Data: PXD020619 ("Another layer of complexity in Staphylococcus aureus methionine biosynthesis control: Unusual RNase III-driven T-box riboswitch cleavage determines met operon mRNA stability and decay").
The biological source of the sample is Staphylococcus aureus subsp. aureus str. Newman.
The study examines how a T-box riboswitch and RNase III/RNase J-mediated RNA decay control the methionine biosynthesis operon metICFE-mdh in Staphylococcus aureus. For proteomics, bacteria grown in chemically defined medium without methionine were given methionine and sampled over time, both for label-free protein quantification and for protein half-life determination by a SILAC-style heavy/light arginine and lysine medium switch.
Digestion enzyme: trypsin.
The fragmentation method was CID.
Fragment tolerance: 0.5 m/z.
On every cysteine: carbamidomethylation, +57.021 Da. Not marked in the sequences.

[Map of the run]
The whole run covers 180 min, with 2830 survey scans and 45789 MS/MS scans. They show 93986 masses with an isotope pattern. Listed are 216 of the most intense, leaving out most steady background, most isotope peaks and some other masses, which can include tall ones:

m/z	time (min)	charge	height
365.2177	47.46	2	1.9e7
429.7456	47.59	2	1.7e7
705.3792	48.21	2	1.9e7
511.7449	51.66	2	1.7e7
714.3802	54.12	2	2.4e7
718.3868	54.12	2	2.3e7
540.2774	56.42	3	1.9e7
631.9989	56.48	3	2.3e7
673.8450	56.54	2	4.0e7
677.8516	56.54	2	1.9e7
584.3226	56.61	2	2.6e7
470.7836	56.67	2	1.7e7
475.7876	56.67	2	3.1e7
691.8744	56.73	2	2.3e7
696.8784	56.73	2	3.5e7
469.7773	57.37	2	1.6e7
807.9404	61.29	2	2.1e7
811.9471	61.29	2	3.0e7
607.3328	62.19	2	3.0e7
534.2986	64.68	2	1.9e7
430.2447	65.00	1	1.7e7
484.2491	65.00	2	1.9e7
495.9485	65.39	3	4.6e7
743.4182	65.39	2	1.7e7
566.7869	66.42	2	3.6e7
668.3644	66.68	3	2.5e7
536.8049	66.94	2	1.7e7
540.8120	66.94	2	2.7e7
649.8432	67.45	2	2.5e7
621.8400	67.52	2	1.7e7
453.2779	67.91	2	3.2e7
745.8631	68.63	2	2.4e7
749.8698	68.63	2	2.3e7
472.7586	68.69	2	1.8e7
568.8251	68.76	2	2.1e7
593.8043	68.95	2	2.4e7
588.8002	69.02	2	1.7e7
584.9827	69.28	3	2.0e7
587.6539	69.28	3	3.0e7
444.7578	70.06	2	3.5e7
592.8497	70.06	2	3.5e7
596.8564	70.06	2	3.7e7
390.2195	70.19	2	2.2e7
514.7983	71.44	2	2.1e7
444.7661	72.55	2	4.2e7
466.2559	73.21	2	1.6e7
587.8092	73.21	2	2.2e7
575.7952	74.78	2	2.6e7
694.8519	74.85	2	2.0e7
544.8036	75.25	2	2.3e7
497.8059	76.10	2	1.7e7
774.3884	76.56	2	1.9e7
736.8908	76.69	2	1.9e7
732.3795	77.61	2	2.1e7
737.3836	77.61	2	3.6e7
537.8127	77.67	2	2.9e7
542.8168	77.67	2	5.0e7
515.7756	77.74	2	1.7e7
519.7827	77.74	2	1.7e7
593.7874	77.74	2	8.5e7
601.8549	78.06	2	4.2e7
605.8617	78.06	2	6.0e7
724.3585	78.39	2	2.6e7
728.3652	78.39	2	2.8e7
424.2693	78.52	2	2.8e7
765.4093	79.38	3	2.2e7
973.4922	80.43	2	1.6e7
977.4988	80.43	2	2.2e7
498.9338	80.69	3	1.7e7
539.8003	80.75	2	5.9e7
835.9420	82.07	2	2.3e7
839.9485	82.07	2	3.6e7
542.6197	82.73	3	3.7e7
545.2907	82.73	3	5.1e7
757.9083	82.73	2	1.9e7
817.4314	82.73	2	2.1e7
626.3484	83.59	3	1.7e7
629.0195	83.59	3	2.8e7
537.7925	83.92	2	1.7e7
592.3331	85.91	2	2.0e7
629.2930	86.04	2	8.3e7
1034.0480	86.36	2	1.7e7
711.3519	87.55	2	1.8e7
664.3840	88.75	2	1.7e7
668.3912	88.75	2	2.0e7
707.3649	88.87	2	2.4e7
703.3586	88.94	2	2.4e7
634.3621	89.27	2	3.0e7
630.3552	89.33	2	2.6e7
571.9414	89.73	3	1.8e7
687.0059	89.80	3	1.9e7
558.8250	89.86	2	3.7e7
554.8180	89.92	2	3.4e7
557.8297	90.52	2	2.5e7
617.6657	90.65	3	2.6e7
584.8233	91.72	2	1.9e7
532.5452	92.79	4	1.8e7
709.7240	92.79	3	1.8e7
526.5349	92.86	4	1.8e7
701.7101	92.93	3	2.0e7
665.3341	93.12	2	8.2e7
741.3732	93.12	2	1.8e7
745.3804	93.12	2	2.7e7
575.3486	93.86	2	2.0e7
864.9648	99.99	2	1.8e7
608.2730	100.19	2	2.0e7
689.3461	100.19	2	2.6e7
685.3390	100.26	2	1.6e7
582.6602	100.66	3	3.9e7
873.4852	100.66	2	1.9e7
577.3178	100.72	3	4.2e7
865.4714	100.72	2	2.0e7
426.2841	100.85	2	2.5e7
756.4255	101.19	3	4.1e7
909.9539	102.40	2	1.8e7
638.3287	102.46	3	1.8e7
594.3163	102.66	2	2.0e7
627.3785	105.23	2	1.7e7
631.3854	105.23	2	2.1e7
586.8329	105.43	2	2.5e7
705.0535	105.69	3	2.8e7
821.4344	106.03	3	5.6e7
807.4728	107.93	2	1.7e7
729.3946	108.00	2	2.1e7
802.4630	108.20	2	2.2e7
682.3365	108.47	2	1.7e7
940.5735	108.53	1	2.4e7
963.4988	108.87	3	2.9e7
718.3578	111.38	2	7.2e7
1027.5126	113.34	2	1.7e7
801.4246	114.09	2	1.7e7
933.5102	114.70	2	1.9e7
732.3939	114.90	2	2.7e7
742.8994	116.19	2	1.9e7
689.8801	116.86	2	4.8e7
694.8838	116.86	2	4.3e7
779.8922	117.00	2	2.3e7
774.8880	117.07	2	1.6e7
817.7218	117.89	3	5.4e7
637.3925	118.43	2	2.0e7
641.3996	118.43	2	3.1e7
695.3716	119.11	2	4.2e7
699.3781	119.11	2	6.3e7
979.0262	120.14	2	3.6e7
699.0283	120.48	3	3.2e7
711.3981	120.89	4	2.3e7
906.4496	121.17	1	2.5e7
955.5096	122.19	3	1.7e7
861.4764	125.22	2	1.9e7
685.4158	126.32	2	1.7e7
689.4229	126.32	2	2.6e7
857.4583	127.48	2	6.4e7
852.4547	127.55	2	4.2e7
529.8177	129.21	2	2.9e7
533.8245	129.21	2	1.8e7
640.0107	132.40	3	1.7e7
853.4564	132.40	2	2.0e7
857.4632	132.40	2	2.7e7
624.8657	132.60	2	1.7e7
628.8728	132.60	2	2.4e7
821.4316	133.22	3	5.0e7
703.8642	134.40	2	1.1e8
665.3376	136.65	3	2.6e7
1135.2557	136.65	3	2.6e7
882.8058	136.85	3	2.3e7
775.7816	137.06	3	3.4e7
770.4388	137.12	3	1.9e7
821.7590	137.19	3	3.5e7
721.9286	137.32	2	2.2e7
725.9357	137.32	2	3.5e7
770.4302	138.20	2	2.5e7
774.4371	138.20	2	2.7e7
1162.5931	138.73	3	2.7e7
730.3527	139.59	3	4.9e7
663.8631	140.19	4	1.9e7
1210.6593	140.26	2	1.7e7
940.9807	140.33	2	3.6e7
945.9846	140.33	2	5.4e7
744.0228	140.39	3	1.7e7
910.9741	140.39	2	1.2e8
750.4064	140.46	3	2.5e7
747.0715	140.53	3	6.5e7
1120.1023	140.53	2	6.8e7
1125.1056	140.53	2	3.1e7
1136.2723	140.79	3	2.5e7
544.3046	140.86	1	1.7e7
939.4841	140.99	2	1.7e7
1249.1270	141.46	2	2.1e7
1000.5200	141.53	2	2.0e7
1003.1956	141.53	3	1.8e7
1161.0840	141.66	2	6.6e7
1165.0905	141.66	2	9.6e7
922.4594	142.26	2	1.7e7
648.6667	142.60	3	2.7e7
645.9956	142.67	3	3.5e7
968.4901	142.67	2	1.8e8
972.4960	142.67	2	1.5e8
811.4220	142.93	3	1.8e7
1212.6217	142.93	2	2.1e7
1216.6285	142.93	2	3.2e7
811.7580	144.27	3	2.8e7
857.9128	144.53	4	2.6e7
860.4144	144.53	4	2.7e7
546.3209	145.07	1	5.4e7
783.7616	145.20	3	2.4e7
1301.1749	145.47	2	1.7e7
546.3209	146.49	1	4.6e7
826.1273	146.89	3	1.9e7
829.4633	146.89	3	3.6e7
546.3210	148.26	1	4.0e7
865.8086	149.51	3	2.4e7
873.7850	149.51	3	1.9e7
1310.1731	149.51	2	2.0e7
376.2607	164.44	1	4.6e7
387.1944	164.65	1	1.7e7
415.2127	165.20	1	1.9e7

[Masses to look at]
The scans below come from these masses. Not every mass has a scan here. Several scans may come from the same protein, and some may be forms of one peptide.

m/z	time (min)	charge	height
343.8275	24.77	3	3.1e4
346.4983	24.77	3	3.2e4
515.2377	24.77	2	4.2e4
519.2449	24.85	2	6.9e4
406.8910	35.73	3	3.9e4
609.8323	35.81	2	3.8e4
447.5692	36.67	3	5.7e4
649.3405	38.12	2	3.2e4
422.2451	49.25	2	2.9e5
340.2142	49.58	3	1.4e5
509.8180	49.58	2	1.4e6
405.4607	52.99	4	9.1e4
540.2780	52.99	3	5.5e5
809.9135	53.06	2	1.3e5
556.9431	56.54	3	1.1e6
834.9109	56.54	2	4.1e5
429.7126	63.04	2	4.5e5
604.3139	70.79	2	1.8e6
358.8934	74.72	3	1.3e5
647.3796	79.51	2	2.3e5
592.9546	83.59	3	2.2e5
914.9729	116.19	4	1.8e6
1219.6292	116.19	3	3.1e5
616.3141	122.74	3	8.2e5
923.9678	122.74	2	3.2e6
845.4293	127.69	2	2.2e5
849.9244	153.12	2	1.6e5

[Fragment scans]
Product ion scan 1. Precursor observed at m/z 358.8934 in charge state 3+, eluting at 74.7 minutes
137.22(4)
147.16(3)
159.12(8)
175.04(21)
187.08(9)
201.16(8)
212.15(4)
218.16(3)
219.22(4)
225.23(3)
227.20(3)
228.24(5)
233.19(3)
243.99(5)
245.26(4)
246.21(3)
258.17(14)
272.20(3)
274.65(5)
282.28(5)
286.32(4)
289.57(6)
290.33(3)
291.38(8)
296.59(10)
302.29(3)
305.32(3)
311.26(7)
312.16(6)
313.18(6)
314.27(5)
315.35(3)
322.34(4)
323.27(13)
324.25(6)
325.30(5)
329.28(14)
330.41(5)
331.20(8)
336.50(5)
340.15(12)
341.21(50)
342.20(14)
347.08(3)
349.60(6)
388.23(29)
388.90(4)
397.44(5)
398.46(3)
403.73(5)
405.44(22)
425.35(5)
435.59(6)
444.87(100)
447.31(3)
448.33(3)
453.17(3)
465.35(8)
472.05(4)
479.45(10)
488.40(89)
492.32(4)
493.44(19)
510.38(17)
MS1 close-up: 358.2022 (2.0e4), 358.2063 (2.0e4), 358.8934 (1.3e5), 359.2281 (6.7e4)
Best candidate: VSLGGILIHR[Label:13C(6)15N(4)] - 99%
Protein: Putative ABC transporter ATP-binding protein SAV2684 (SAV2684, Q99QV7)
Labelled peaks: 444.87 = y8++, 488.40 = y9++, 388.23 = y7++, 329.28 = a4, 479.45 = y9-H2O++, 187.08 = b2

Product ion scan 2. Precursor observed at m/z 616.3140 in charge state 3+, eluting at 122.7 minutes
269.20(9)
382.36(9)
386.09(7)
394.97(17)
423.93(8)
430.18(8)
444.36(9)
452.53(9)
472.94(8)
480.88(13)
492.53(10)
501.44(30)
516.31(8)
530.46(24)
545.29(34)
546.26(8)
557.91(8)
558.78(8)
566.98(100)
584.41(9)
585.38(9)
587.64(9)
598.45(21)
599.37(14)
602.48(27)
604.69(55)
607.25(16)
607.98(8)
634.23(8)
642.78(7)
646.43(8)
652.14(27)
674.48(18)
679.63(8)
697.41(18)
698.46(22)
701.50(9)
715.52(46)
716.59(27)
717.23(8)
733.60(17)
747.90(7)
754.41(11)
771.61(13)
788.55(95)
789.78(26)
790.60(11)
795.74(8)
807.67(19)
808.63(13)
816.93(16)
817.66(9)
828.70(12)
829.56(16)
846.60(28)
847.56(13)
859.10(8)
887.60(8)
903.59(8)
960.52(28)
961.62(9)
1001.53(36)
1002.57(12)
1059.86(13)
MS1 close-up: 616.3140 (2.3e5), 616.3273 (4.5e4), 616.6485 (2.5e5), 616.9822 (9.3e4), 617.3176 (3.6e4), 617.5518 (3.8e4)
Best candidate: LTSNWLMGGVNEYLNK[Label:13C(6)15N(2)] - 99%
Protein: Aspartyl/glutamyl-tRNA(Asn/Gln) amidotransferase subunit B (gatB, A6QIC7)
Labelled peaks: 566.98 = y10++, 788.55 = y6, 715.52 = b6, 1001.53 = y9, 545.29 = y4, 501.44 = y9++, 846.60 = b7, 960.52 = b9, 602.48 = b5, 652.14 = b12++, 530.46 = b10++, 698.46 = b6-NH3, 674.48 = y5, 697.41 = b6-H2O, 733.60 = b13++, 394.97 = y6++, 829.56 = b7-NH3, 816.93 = y14++, 847.56 = b7 iso1, 480.88 = b9++, 1002.57 = y9 iso1, 382.36 = y3, 961.62 = b9 iso1, 269.20 = y2, 584.41 = b5-H2O, 587.64 = b11++, 452.53 = b8++, 903.59 = b8, 887.60 = y7, 557.91 = y10-H2O++, 546.26 = y4 iso1, 423.93 = b7++, 472.94 = y8++, 642.78 = b12-H2O++

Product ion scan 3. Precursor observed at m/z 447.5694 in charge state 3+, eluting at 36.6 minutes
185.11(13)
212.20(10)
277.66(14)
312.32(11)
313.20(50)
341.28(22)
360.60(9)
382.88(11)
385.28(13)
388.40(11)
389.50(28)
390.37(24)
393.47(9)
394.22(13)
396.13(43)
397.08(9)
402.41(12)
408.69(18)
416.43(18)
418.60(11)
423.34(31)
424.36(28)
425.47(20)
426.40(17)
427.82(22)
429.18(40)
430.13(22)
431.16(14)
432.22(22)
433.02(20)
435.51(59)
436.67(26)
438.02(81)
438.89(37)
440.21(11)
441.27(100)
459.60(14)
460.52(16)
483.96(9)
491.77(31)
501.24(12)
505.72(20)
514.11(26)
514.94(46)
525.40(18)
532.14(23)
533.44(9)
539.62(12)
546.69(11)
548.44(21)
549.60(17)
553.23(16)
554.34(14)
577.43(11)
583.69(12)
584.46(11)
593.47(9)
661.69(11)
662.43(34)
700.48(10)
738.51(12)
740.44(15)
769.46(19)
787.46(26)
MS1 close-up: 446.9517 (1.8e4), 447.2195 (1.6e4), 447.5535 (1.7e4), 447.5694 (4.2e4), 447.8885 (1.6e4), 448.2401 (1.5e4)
Best candidate: FTK[Label:13C(6)15N(2)]EDASIQGAR[Label:13C(6)15N(4)] - 99%
Protein: Glutamate synthase, small subunit (gltD, A0A0H3K6D0)
Labelled peaks: 441.27 = y4, 313.20 = y3, 514.94 = b9++, 423.34 = y4-H2O, 787.46 = b7, 185.11 = y1, 385.28 = b3, 394.22 = b7++, 700.48 = b6

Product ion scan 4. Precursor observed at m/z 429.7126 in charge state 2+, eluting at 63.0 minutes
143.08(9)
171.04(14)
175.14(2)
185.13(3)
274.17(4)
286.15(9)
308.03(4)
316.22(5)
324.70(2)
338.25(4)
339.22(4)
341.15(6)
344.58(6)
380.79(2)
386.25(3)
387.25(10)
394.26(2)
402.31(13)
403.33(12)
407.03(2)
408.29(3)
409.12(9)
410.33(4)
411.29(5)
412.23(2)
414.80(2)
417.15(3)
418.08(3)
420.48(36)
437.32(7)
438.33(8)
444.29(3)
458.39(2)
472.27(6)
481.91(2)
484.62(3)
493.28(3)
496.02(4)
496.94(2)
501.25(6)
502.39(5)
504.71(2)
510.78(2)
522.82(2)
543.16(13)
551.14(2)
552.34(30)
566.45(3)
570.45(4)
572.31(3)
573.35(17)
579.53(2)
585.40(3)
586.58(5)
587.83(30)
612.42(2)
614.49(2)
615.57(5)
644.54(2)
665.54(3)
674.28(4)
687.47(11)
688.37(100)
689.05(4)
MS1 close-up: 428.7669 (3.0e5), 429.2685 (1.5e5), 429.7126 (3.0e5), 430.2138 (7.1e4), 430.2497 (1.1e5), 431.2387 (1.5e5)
Best candidate: AVDWAMR[Label:13C(6)15N(4)] - 99%
Protein: Aspartyl/glutamyl-tRNA(Asn/Gln) amidotransferase subunit B (gatB, A6QIC7)
Labelled peaks: 688.37 = y5, 420.48 = precursor-H2O++, 573.35 = y4, 171.04 = b2, 543.16 = b5, 387.25 = y3, 143.08 = a2, 286.15 = b3, 472.27 = b4, 316.22 = y2, 674.28 = b6, 444.29 = a4, 185.13 = y1

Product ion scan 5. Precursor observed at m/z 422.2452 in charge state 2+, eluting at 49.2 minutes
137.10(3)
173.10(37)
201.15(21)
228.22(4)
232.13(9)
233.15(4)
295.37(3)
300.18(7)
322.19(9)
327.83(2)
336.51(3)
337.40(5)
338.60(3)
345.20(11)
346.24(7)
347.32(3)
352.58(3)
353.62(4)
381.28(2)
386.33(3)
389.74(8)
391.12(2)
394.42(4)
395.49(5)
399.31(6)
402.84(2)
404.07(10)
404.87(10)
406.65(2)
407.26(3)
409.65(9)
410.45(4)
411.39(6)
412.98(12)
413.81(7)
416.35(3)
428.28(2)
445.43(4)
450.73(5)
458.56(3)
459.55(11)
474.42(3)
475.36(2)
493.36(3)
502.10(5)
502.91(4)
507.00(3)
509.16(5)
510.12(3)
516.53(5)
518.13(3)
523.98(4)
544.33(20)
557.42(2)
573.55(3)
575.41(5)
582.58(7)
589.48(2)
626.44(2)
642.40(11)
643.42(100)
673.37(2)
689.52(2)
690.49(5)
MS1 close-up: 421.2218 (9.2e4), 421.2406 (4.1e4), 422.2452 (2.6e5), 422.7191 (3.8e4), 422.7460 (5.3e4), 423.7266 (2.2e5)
Best candidate: SIVQFNK[Label:13C(6)15N(2)] - 99%
Protein: Glutamate synthase, small subunit (gltD, A0A0H3K6D0)
Labelled peaks: 643.42 = y5, 173.10 = a2, 201.15 = b2, 544.33 = y4, 322.19 = y5++, 300.18 = b3, 575.41 = b5, 416.35 = y3, 428.28 = b4, 557.42 = b5-H2O, 689.52 = b6

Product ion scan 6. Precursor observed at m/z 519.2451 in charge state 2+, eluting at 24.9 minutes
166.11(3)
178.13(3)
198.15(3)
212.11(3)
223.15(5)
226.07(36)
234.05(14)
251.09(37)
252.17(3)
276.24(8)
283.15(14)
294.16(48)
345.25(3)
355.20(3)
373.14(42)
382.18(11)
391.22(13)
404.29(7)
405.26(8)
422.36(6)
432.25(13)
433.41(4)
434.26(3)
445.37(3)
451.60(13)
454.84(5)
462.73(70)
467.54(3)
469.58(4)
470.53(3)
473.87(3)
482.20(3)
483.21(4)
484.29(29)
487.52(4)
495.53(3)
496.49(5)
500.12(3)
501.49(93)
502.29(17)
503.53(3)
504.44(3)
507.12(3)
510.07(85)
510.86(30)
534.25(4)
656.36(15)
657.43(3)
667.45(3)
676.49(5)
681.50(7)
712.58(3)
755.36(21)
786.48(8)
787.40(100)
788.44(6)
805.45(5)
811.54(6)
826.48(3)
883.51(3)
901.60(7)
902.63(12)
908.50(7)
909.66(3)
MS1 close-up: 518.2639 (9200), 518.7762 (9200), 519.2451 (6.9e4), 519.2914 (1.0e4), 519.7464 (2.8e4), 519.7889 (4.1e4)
Best candidate: LHMEEDAGK[Label:13C(6)15N(2)] - 99%
Protein: Aspartyl/glutamyl-tRNA(Asn/Gln) amidotransferase subunit B (gatB, A6QIC7)
Labelled peaks: 787.40 = y7, 510.07 = precursor-H2O++, 462.73 = y8++, 251.09 = b2, 755.36 = b6, 656.36 = y6, 283.15 = y3, 382.18 = b3, 788.44 = y7 iso1, 223.15 = a2, 883.51 = b8, 657.43 = y6 iso1, 826.48 = b7, 212.11 = y2

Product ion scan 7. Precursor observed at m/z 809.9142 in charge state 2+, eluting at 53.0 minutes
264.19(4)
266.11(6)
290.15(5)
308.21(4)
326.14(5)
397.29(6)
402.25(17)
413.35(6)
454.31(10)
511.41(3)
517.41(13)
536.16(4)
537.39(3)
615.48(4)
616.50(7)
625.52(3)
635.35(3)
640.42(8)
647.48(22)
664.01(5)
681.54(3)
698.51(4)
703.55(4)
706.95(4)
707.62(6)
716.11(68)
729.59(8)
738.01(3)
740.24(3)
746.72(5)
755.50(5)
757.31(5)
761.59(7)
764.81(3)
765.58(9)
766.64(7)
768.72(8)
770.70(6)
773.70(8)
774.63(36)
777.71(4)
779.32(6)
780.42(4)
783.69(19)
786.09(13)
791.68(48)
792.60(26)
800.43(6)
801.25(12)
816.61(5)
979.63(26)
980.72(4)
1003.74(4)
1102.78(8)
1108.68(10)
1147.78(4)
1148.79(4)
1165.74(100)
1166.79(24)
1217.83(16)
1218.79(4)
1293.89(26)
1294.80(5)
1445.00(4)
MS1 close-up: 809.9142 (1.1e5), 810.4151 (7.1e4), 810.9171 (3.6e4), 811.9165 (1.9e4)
Best candidate: STHKGEYSLVDLNR - 99%
Protein: Aspartyl/glutamyl-tRNA(Asn/Gln) amidotransferase subunit B (gatB, A6QIC7)
Labelled peaks: 1165.74 = y10, 716.11 = y12++, 1293.89 = y11, 979.63 = y8, 1166.79 = y10 iso1, 647.48 = y11++, 402.25 = y3 or b7++, 1217.83 = b11, 517.41 = y4, 801.25 = precursor-H2O++, 454.31 = b4, 1108.68 = y9, 729.59 = y6, 640.42 = b6, 1102.78 = b10, 616.50 = y5, 1294.80 = y11 iso1, 326.14 = b3, 816.61 = y7, 1147.78 = y10-H2O, 980.72 = y8 iso1, 1218.79 = b11 iso1, 1003.74 = b9, 308.21 = b3-H2O, 511.41 = b5

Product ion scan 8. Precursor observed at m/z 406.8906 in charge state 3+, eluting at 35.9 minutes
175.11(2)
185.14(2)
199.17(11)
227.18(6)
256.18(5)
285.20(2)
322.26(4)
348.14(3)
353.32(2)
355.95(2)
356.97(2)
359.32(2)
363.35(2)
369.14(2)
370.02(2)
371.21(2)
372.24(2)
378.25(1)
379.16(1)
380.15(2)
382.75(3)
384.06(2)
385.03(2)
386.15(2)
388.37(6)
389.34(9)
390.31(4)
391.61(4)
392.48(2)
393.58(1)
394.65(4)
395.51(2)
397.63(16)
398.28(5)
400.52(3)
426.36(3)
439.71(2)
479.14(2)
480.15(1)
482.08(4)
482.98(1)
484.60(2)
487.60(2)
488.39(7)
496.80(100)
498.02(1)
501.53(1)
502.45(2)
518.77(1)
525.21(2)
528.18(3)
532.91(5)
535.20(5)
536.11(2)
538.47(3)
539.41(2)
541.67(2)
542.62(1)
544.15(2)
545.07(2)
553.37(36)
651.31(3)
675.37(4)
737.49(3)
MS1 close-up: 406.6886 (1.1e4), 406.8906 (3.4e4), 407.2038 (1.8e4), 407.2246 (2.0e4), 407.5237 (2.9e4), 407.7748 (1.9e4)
Best candidate: LLNNIHEETK[Label:13C(6)15N(2)] - 99%
Protein: Putative ABC transporter ATP-binding protein SAV2684 (SAV2684, Q99QV7)
Labelled peaks: 496.80 = y8++, 553.37 = y9++, 199.17 = a2, 227.18 = b2, 532.91 = b9++, 256.18 = y2, 382.75 = y6++, 651.31 = y5

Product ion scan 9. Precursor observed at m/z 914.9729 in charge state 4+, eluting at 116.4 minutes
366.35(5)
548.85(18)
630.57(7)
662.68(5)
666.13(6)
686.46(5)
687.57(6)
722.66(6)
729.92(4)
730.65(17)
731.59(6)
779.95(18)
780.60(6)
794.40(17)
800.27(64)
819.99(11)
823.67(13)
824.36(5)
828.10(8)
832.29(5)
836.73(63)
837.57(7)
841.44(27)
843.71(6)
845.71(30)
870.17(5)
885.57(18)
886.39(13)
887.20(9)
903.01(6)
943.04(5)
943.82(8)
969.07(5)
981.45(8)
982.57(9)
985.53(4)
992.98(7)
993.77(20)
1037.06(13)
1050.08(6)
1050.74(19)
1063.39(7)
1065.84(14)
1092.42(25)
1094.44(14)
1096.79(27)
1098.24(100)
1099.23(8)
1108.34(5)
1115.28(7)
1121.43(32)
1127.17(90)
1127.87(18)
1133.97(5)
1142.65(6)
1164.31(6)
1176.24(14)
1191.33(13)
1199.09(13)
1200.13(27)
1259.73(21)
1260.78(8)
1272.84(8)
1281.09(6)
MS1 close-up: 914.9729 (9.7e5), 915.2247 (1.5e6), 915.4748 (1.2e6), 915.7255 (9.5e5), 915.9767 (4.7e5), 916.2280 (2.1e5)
Best candidate: MFSPSPAHFGAEPNSNTNVIDLAYPGVLPVVNK[Label:13C(6)15N(2)]R[Label:13C(6)15N(4)] - 99%
Protein: Aspartyl/glutamyl-tRNA(Asn/Gln) amidotransferase subunit B (gatB, A6QIC7)
Labelled peaks: 1098.24 = y31+++, 1127.17 = y32+++, 800.27 = y22+++, 836.73 = b16++ or y15++, 1096.79 = y10, 1259.73 = b12 or y11, 993.77 = b19++ or y18++, 730.65 = y6, 1176.24 = y33+++, 1065.84 = y30+++, 1094.44 = y20++, 666.13 = y12++, 722.66 = y13++, 1050.08 = b20++, 843.71 = y7, 731.59 = y6 iso1, 1164.31 = b22++, 366.35 = b3

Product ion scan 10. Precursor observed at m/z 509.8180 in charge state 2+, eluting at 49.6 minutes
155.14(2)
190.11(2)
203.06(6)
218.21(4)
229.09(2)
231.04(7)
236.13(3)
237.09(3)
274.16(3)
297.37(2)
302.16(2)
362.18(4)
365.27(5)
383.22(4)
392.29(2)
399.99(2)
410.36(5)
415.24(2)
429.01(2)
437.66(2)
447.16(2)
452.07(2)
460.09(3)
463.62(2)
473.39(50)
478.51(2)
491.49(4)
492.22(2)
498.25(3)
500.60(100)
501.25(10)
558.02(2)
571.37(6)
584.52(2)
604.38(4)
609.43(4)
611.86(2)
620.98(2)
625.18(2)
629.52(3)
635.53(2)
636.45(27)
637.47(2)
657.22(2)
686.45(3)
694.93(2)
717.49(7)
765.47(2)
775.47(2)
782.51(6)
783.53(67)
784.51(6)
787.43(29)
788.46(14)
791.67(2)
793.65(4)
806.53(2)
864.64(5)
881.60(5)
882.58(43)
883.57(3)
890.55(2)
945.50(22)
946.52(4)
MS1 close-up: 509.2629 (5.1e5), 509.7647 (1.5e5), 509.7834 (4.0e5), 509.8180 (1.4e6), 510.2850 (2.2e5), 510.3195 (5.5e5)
Best candidate: K[Label:13C(6)15N(2)]VFPELAAK[Label:13C(6)15N(2)] - 99%
Protein: Aspartyl/glutamyl-tRNA(Asn/Gln) amidotransferase subunit B (gatB, A6QIC7)
Labelled peaks: 500.60 = precursor-H2O++, 783.53 = y7, 882.58 = y8, 636.45 = y6, 784.51 = y7 iso1, 365.27 = b3-H2O, 410.36 = y4, 609.43 = b5, 218.21 = b2-H2O, 793.65 = b7, 883.57 = y8 iso1, 155.14 = y1, 775.47 = b7-H2O, 637.47 = y6 iso1

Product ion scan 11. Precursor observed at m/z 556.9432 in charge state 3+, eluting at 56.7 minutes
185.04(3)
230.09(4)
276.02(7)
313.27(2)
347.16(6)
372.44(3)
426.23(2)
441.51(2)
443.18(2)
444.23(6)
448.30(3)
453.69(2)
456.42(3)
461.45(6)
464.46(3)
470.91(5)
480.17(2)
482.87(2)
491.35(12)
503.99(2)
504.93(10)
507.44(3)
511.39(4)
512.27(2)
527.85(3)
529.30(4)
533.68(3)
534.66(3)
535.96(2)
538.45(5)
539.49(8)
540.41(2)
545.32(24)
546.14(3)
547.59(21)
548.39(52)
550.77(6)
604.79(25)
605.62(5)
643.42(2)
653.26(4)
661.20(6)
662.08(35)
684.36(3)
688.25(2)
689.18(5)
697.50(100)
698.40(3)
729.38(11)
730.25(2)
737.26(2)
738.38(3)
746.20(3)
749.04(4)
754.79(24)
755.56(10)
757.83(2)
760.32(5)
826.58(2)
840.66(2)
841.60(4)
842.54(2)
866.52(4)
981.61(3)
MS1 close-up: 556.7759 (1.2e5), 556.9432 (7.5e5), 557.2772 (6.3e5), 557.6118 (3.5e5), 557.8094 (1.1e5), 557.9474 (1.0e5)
Best candidate: CDANISLR[Label:13C(6)15N(4)]PYGQEK[Label:13C(6)15N(2)] - 99%
Protein: Aspartyl/glutamyl-tRNA(Asn/Gln) amidotransferase subunit B (gatB, A6QIC7)
Labelled peaks: 697.50 = y12++, 548.39 = y9++, 662.08 = y11++, 604.79 = y10++, 754.79 = y13++, 729.38 = y6, 504.93 = y8++, 539.49 = y9-H2O++, 276.02 = b2, 661.20 = b6, 347.16 = b3, 470.91 = b8++, 448.30 = y7++, 730.25 = y6 iso1, 443.18 = b4-H2O

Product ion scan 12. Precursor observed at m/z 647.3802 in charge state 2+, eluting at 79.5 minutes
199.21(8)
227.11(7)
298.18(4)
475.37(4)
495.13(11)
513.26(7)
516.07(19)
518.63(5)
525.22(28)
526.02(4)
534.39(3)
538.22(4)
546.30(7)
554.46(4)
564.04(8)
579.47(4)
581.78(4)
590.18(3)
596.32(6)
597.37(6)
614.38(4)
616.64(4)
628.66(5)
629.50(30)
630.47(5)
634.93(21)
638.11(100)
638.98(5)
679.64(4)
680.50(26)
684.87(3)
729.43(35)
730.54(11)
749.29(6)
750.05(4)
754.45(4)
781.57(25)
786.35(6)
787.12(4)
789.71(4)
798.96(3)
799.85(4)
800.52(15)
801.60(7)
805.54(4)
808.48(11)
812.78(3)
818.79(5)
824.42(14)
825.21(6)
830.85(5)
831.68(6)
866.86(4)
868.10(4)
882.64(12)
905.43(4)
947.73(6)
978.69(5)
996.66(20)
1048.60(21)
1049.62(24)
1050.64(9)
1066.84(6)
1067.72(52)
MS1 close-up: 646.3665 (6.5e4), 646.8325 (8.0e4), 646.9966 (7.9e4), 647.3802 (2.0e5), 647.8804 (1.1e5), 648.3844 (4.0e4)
Best candidate: IIANTTPSDLLK[Label:13C(6)15N(2)] - 80%; something unlisted - 20%
Protein: Putative ABC transporter ATP-binding protein SAV2684 (SAV2684, Q99QV7), if the peptide is right
Labelled peaks: 638.11 = precursor-H2O++, 1067.72 = y10, 680.50 = y6, 781.57 = y7, 1049.62 = y10-H2O, 996.66 = y9, 882.64 = y8, 199.21 = a2, 978.69 = y9-H2O, 614.38 = b6, 534.39 = y10++

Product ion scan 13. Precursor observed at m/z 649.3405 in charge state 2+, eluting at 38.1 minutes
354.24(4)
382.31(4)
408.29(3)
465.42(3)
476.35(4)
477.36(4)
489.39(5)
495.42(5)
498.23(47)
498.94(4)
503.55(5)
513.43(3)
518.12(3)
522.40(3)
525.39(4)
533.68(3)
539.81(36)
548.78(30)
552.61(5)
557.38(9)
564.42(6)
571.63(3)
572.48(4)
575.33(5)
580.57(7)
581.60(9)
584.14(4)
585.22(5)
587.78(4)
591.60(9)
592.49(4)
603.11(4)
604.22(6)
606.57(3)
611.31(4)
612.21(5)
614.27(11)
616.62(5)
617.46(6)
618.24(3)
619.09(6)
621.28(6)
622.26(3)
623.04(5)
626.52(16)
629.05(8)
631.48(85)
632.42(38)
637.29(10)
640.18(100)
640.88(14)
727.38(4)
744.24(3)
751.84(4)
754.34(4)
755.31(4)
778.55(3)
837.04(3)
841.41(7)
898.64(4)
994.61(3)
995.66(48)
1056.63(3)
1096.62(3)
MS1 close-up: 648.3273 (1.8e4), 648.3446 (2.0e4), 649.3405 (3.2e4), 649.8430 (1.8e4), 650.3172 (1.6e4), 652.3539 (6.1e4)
Best candidate: SNTPGNTTQVLR[Label:13C(6)15N(4)] - 99%
Protein: P68 RBP/TagC-like beta-propeller domain-containing protein (NWMN_1777, A0A0H3K9A1)
Labelled peaks: 640.18 = precursor-H2O++, 995.66 = y9, 498.23 = y9++, 548.78 = y10++, 626.52 = y5, 382.31 = b4-H2O, 525.39 = y4, 898.64 = y8

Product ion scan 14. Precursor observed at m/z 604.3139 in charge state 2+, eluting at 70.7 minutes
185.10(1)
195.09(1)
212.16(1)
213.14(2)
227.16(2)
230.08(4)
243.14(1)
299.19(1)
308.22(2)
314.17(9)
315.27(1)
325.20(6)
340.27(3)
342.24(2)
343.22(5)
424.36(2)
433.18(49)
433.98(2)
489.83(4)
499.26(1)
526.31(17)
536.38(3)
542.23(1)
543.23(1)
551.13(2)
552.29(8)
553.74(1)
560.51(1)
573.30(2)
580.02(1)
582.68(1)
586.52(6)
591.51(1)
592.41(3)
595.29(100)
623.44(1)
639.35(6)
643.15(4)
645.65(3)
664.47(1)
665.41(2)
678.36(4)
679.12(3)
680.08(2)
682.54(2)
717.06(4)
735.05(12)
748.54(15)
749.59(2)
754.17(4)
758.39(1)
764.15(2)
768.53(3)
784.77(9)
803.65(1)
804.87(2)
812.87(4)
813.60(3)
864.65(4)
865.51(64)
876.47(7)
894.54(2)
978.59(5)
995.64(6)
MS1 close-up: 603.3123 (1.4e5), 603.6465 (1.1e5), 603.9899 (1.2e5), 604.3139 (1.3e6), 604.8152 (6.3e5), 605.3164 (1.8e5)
Best candidate: QTIPELPDER[Label:13C(6)15N(4)] - 99%
Protein: Aspartyl/glutamyl-tRNA(Asn/Gln) amidotransferase subunit B (gatB, A6QIC7)
Labelled peaks: 595.29 = precursor-H2O++, 865.51 = y7, 433.18 = y7++, 526.31 = y4, 314.17 = y2, 552.29 = b5-NH3, 876.47 = b8-H2O, 325.20 = b3-H2O, 639.35 = y5, 343.22 = b3, 978.59 = y8, 230.08 = b2, 489.83 = y8++, 768.53 = y6, 682.54 = b6, 665.41 = b6-NH3, 213.14 = b2-NH3, 894.54 = b8

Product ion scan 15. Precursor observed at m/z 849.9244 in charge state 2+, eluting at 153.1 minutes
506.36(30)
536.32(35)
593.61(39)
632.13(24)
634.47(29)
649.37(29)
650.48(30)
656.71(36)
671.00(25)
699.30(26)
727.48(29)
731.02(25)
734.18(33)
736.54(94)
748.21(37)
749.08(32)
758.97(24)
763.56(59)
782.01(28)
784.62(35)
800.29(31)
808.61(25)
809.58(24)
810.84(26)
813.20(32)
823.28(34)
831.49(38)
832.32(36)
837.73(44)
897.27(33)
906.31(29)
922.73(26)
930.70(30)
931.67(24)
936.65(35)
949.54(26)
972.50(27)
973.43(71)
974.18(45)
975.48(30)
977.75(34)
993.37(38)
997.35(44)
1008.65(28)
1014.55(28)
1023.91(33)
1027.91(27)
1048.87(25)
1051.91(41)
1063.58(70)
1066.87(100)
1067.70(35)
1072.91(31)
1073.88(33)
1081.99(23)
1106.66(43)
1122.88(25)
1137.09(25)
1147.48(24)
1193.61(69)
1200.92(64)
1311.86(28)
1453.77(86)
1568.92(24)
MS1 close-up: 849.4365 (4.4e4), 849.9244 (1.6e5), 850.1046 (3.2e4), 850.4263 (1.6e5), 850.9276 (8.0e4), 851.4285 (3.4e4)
Best candidate: FNALFEDVEQFLNI - 99%
Protein: HTH-type transcriptional regulator SarX (sarX, Q99VV3)
Labelled peaks: 1453.77 = b12, 1193.61 = b10, 763.56 = y6, 837.73 = b7, 1106.66 = y9, 593.61 = b5, 936.65 = b8, 977.75 = y8, 506.36 = y4, 634.47 = y5

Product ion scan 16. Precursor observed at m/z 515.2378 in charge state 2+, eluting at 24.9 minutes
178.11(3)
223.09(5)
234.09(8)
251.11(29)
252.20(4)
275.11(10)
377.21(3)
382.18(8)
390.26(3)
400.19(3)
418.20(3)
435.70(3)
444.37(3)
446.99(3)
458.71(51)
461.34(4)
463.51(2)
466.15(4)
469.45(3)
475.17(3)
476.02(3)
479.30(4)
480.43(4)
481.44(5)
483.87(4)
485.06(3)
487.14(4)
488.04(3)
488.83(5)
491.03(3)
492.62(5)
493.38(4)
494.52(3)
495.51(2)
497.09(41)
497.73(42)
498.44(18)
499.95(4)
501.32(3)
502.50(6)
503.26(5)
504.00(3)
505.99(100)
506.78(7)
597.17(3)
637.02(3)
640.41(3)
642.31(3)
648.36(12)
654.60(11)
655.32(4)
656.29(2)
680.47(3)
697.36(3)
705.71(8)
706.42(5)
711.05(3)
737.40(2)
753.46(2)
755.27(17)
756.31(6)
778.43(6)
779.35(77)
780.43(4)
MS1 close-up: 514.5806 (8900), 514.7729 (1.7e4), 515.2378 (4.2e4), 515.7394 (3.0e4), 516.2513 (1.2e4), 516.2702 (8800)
Compared with scan 6, this peptide measures about 8.01 Da lighter. Recurring here: scan 6's b2, b3 and b6. Shifted by that mass, divided by the ion's charge: that scan's y3 to 275.11, y6 to 648.36, y7 to 779.35, y8++ to 458.71.
Best candidate: LHMEEDAGK - 99%
Protein: Aspartyl/glutamyl-tRNA(Asn/Gln) amidotransferase subunit B (gatB, A6QIC7)
Labelled peaks: 505.99 = precursor-H2O++, 779.35 = y7, 458.71 = y8++, 251.11 = b2, 755.27 = b6, 648.36 = y6, 275.11 = y3, 234.09 = b2-NH3, 382.18 = b3, 756.31 = b6 iso1, 223.09 = a2, 780.43 = y7 iso1

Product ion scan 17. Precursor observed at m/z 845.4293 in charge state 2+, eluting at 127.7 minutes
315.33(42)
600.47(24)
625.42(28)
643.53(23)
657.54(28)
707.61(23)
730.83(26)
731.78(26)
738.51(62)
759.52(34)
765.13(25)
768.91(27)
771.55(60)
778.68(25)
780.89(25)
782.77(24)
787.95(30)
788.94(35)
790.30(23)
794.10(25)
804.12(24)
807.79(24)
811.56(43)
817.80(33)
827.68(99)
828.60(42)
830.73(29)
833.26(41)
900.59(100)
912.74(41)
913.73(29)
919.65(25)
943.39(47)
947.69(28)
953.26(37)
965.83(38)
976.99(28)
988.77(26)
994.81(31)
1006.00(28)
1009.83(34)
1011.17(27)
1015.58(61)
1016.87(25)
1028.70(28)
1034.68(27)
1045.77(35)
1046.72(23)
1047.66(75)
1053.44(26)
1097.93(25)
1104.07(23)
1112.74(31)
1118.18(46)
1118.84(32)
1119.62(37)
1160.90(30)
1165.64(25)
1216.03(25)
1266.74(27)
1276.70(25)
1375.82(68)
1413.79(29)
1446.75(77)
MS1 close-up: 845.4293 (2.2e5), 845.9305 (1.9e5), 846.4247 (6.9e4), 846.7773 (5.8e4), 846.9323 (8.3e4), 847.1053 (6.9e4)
Best candidate: TIIDEAFENGWVAPK - 99%
Protein: Glutamate synthase, small subunit (gltD, A0A0H3K6D0)
Labelled peaks: 900.59 = y8, 1446.75 = b13, 1047.66 = y9, 1375.82 = b12, 738.51 = y13++, 1015.58 = b9-H2O, 771.55 = y7, 315.33 = y3, 1118.84 = y10, 657.54 = y6, 625.42 = b6-H2O, 1276.70 = b11, 919.65 = b8, 600.47 = y5, 643.53 = b6

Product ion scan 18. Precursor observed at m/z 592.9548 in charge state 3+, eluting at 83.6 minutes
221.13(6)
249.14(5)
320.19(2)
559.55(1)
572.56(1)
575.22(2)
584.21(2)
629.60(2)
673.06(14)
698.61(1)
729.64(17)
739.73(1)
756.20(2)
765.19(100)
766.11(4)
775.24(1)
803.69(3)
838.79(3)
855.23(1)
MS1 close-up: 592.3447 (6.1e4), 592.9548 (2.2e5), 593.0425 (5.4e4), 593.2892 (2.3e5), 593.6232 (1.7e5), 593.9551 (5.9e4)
Best candidate: [Gln->pyro-Glu]-QIESGAPVDVFMSANTK - 60%; something unlisted - 40%
Protein: Molybdenum ABC transporter, periplasmic molybdate-binding protein (modA, A0A0H3K9Z9), if the peptide is right
Labelled peaks: 765.19 = b15++ or b8, 673.06 = b13++, 221.13 = b4++, 629.60 = b12++

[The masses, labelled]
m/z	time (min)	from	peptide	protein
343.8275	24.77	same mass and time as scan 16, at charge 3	LHMEEDAGK	gatB
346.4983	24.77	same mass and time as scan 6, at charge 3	LHMEEDAGK[Label:13C(6)15N(2)]	gatB
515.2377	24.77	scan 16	LHMEEDAGK	gatB
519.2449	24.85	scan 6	LHMEEDAGK[Label:13C(6)15N(2)]	gatB
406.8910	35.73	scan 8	LLNNIHEETK[Label:13C(6)15N(2)]	SAV2684
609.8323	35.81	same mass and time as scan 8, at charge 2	LLNNIHEETK[Label:13C(6)15N(2)]	SAV2684
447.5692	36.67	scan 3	FTK[Label:13C(6)15N(2)]EDASIQGAR[Label:13C(6)15N(4)]	gltD
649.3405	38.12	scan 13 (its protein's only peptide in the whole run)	SNTPGNTTQVLR[Label:13C(6)15N(4)]	P68 RBP/TagC-like beta-propeller domain-containing protein (A0A0H3K9A1) (rests on one peptide)
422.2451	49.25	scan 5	SIVQFNK[Label:13C(6)15N(2)]	gltD
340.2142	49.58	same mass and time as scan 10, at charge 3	K[Label:13C(6)15N(2)]VFPELAAK[Label:13C(6)15N(2)]	gatB
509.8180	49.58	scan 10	K[Label:13C(6)15N(2)]VFPELAAK[Label:13C(6)15N(2)]	gatB
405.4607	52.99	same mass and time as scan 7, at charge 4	STHKGEYSLVDLNR	gatB
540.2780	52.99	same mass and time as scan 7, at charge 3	STHKGEYSLVDLNR	gatB
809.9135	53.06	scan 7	STHKGEYSLVDLNR	gatB
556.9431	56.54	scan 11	CDANISLR[Label:13C(6)15N(4)]PYGQEK[Label:13C(6)15N(2)]	gatB
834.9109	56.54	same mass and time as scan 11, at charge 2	CDANISLR[Label:13C(6)15N(4)]PYGQEK[Label:13C(6)15N(2)]	gatB
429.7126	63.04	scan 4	AVDWAMR[Label:13C(6)15N(4)]	gatB
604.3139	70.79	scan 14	QTIPELPDER[Label:13C(6)15N(4)]	gatB
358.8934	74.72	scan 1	VSLGGILIHR[Label:13C(6)15N(4)]	SAV2684
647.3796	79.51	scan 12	IIANTTPSDLLK[Label:13C(6)15N(2)] (uncertain)	SAV2684, if the peptide is right
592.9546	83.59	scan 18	[Gln->pyro-Glu]-QIESGAPVDVFMSANTK (uncertain)	modA, if the peptide is right
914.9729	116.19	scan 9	MFSPSPAHFGAEPNSNTNVIDLAYPGVLPVVNK[Label:13C(6)15N(2)]R[Label:13C(6)15N(4)]	gatB
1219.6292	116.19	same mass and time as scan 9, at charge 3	MFSPSPAHFGAEPNSNTNVIDLAYPGVLPVVNK[Label:13C(6)15N(2)]R[Label:13C(6)15N(4)]	gatB
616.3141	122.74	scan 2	LTSNWLMGGVNEYLNK[Label:13C(6)15N(2)]	gatB
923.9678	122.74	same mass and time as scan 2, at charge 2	LTSNWLMGGVNEYLNK[Label:13C(6)15N(2)]	gatB
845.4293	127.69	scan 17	TIIDEAFENGWVAPK	gltD
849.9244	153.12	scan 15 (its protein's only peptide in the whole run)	FNALFEDVEQFLNI	sarX (rests on one peptide)

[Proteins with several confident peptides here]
- Scans 1 and 8: 2 peptides of Putative ABC transporter ATP-binding protein SAV2684 (SAV2684, Q99QV7). These scans cover residues 154-163 and 187-196 of its 570 residues. Scan 12 may belong here too.
- Scans 2, 4, 6, 7, 9, 10, 11, 14 and 16: 8 peptides of Aspartyl/glutamyl-tRNA(Asn/Gln) amidotransferase subunit B (gatB, A6QIC7). These scans cover residues 21-61, 121-143, 191-204, 290-299, 339-354 and 388-396 of its 475 residues.
- Scans 3, 5 and 17: 3 peptides of Glutamate synthase, small subunit (gltD, A0A0H3K6D0). These scans cover residues 34-45, 131-145 and 316-322 of its 487 residues.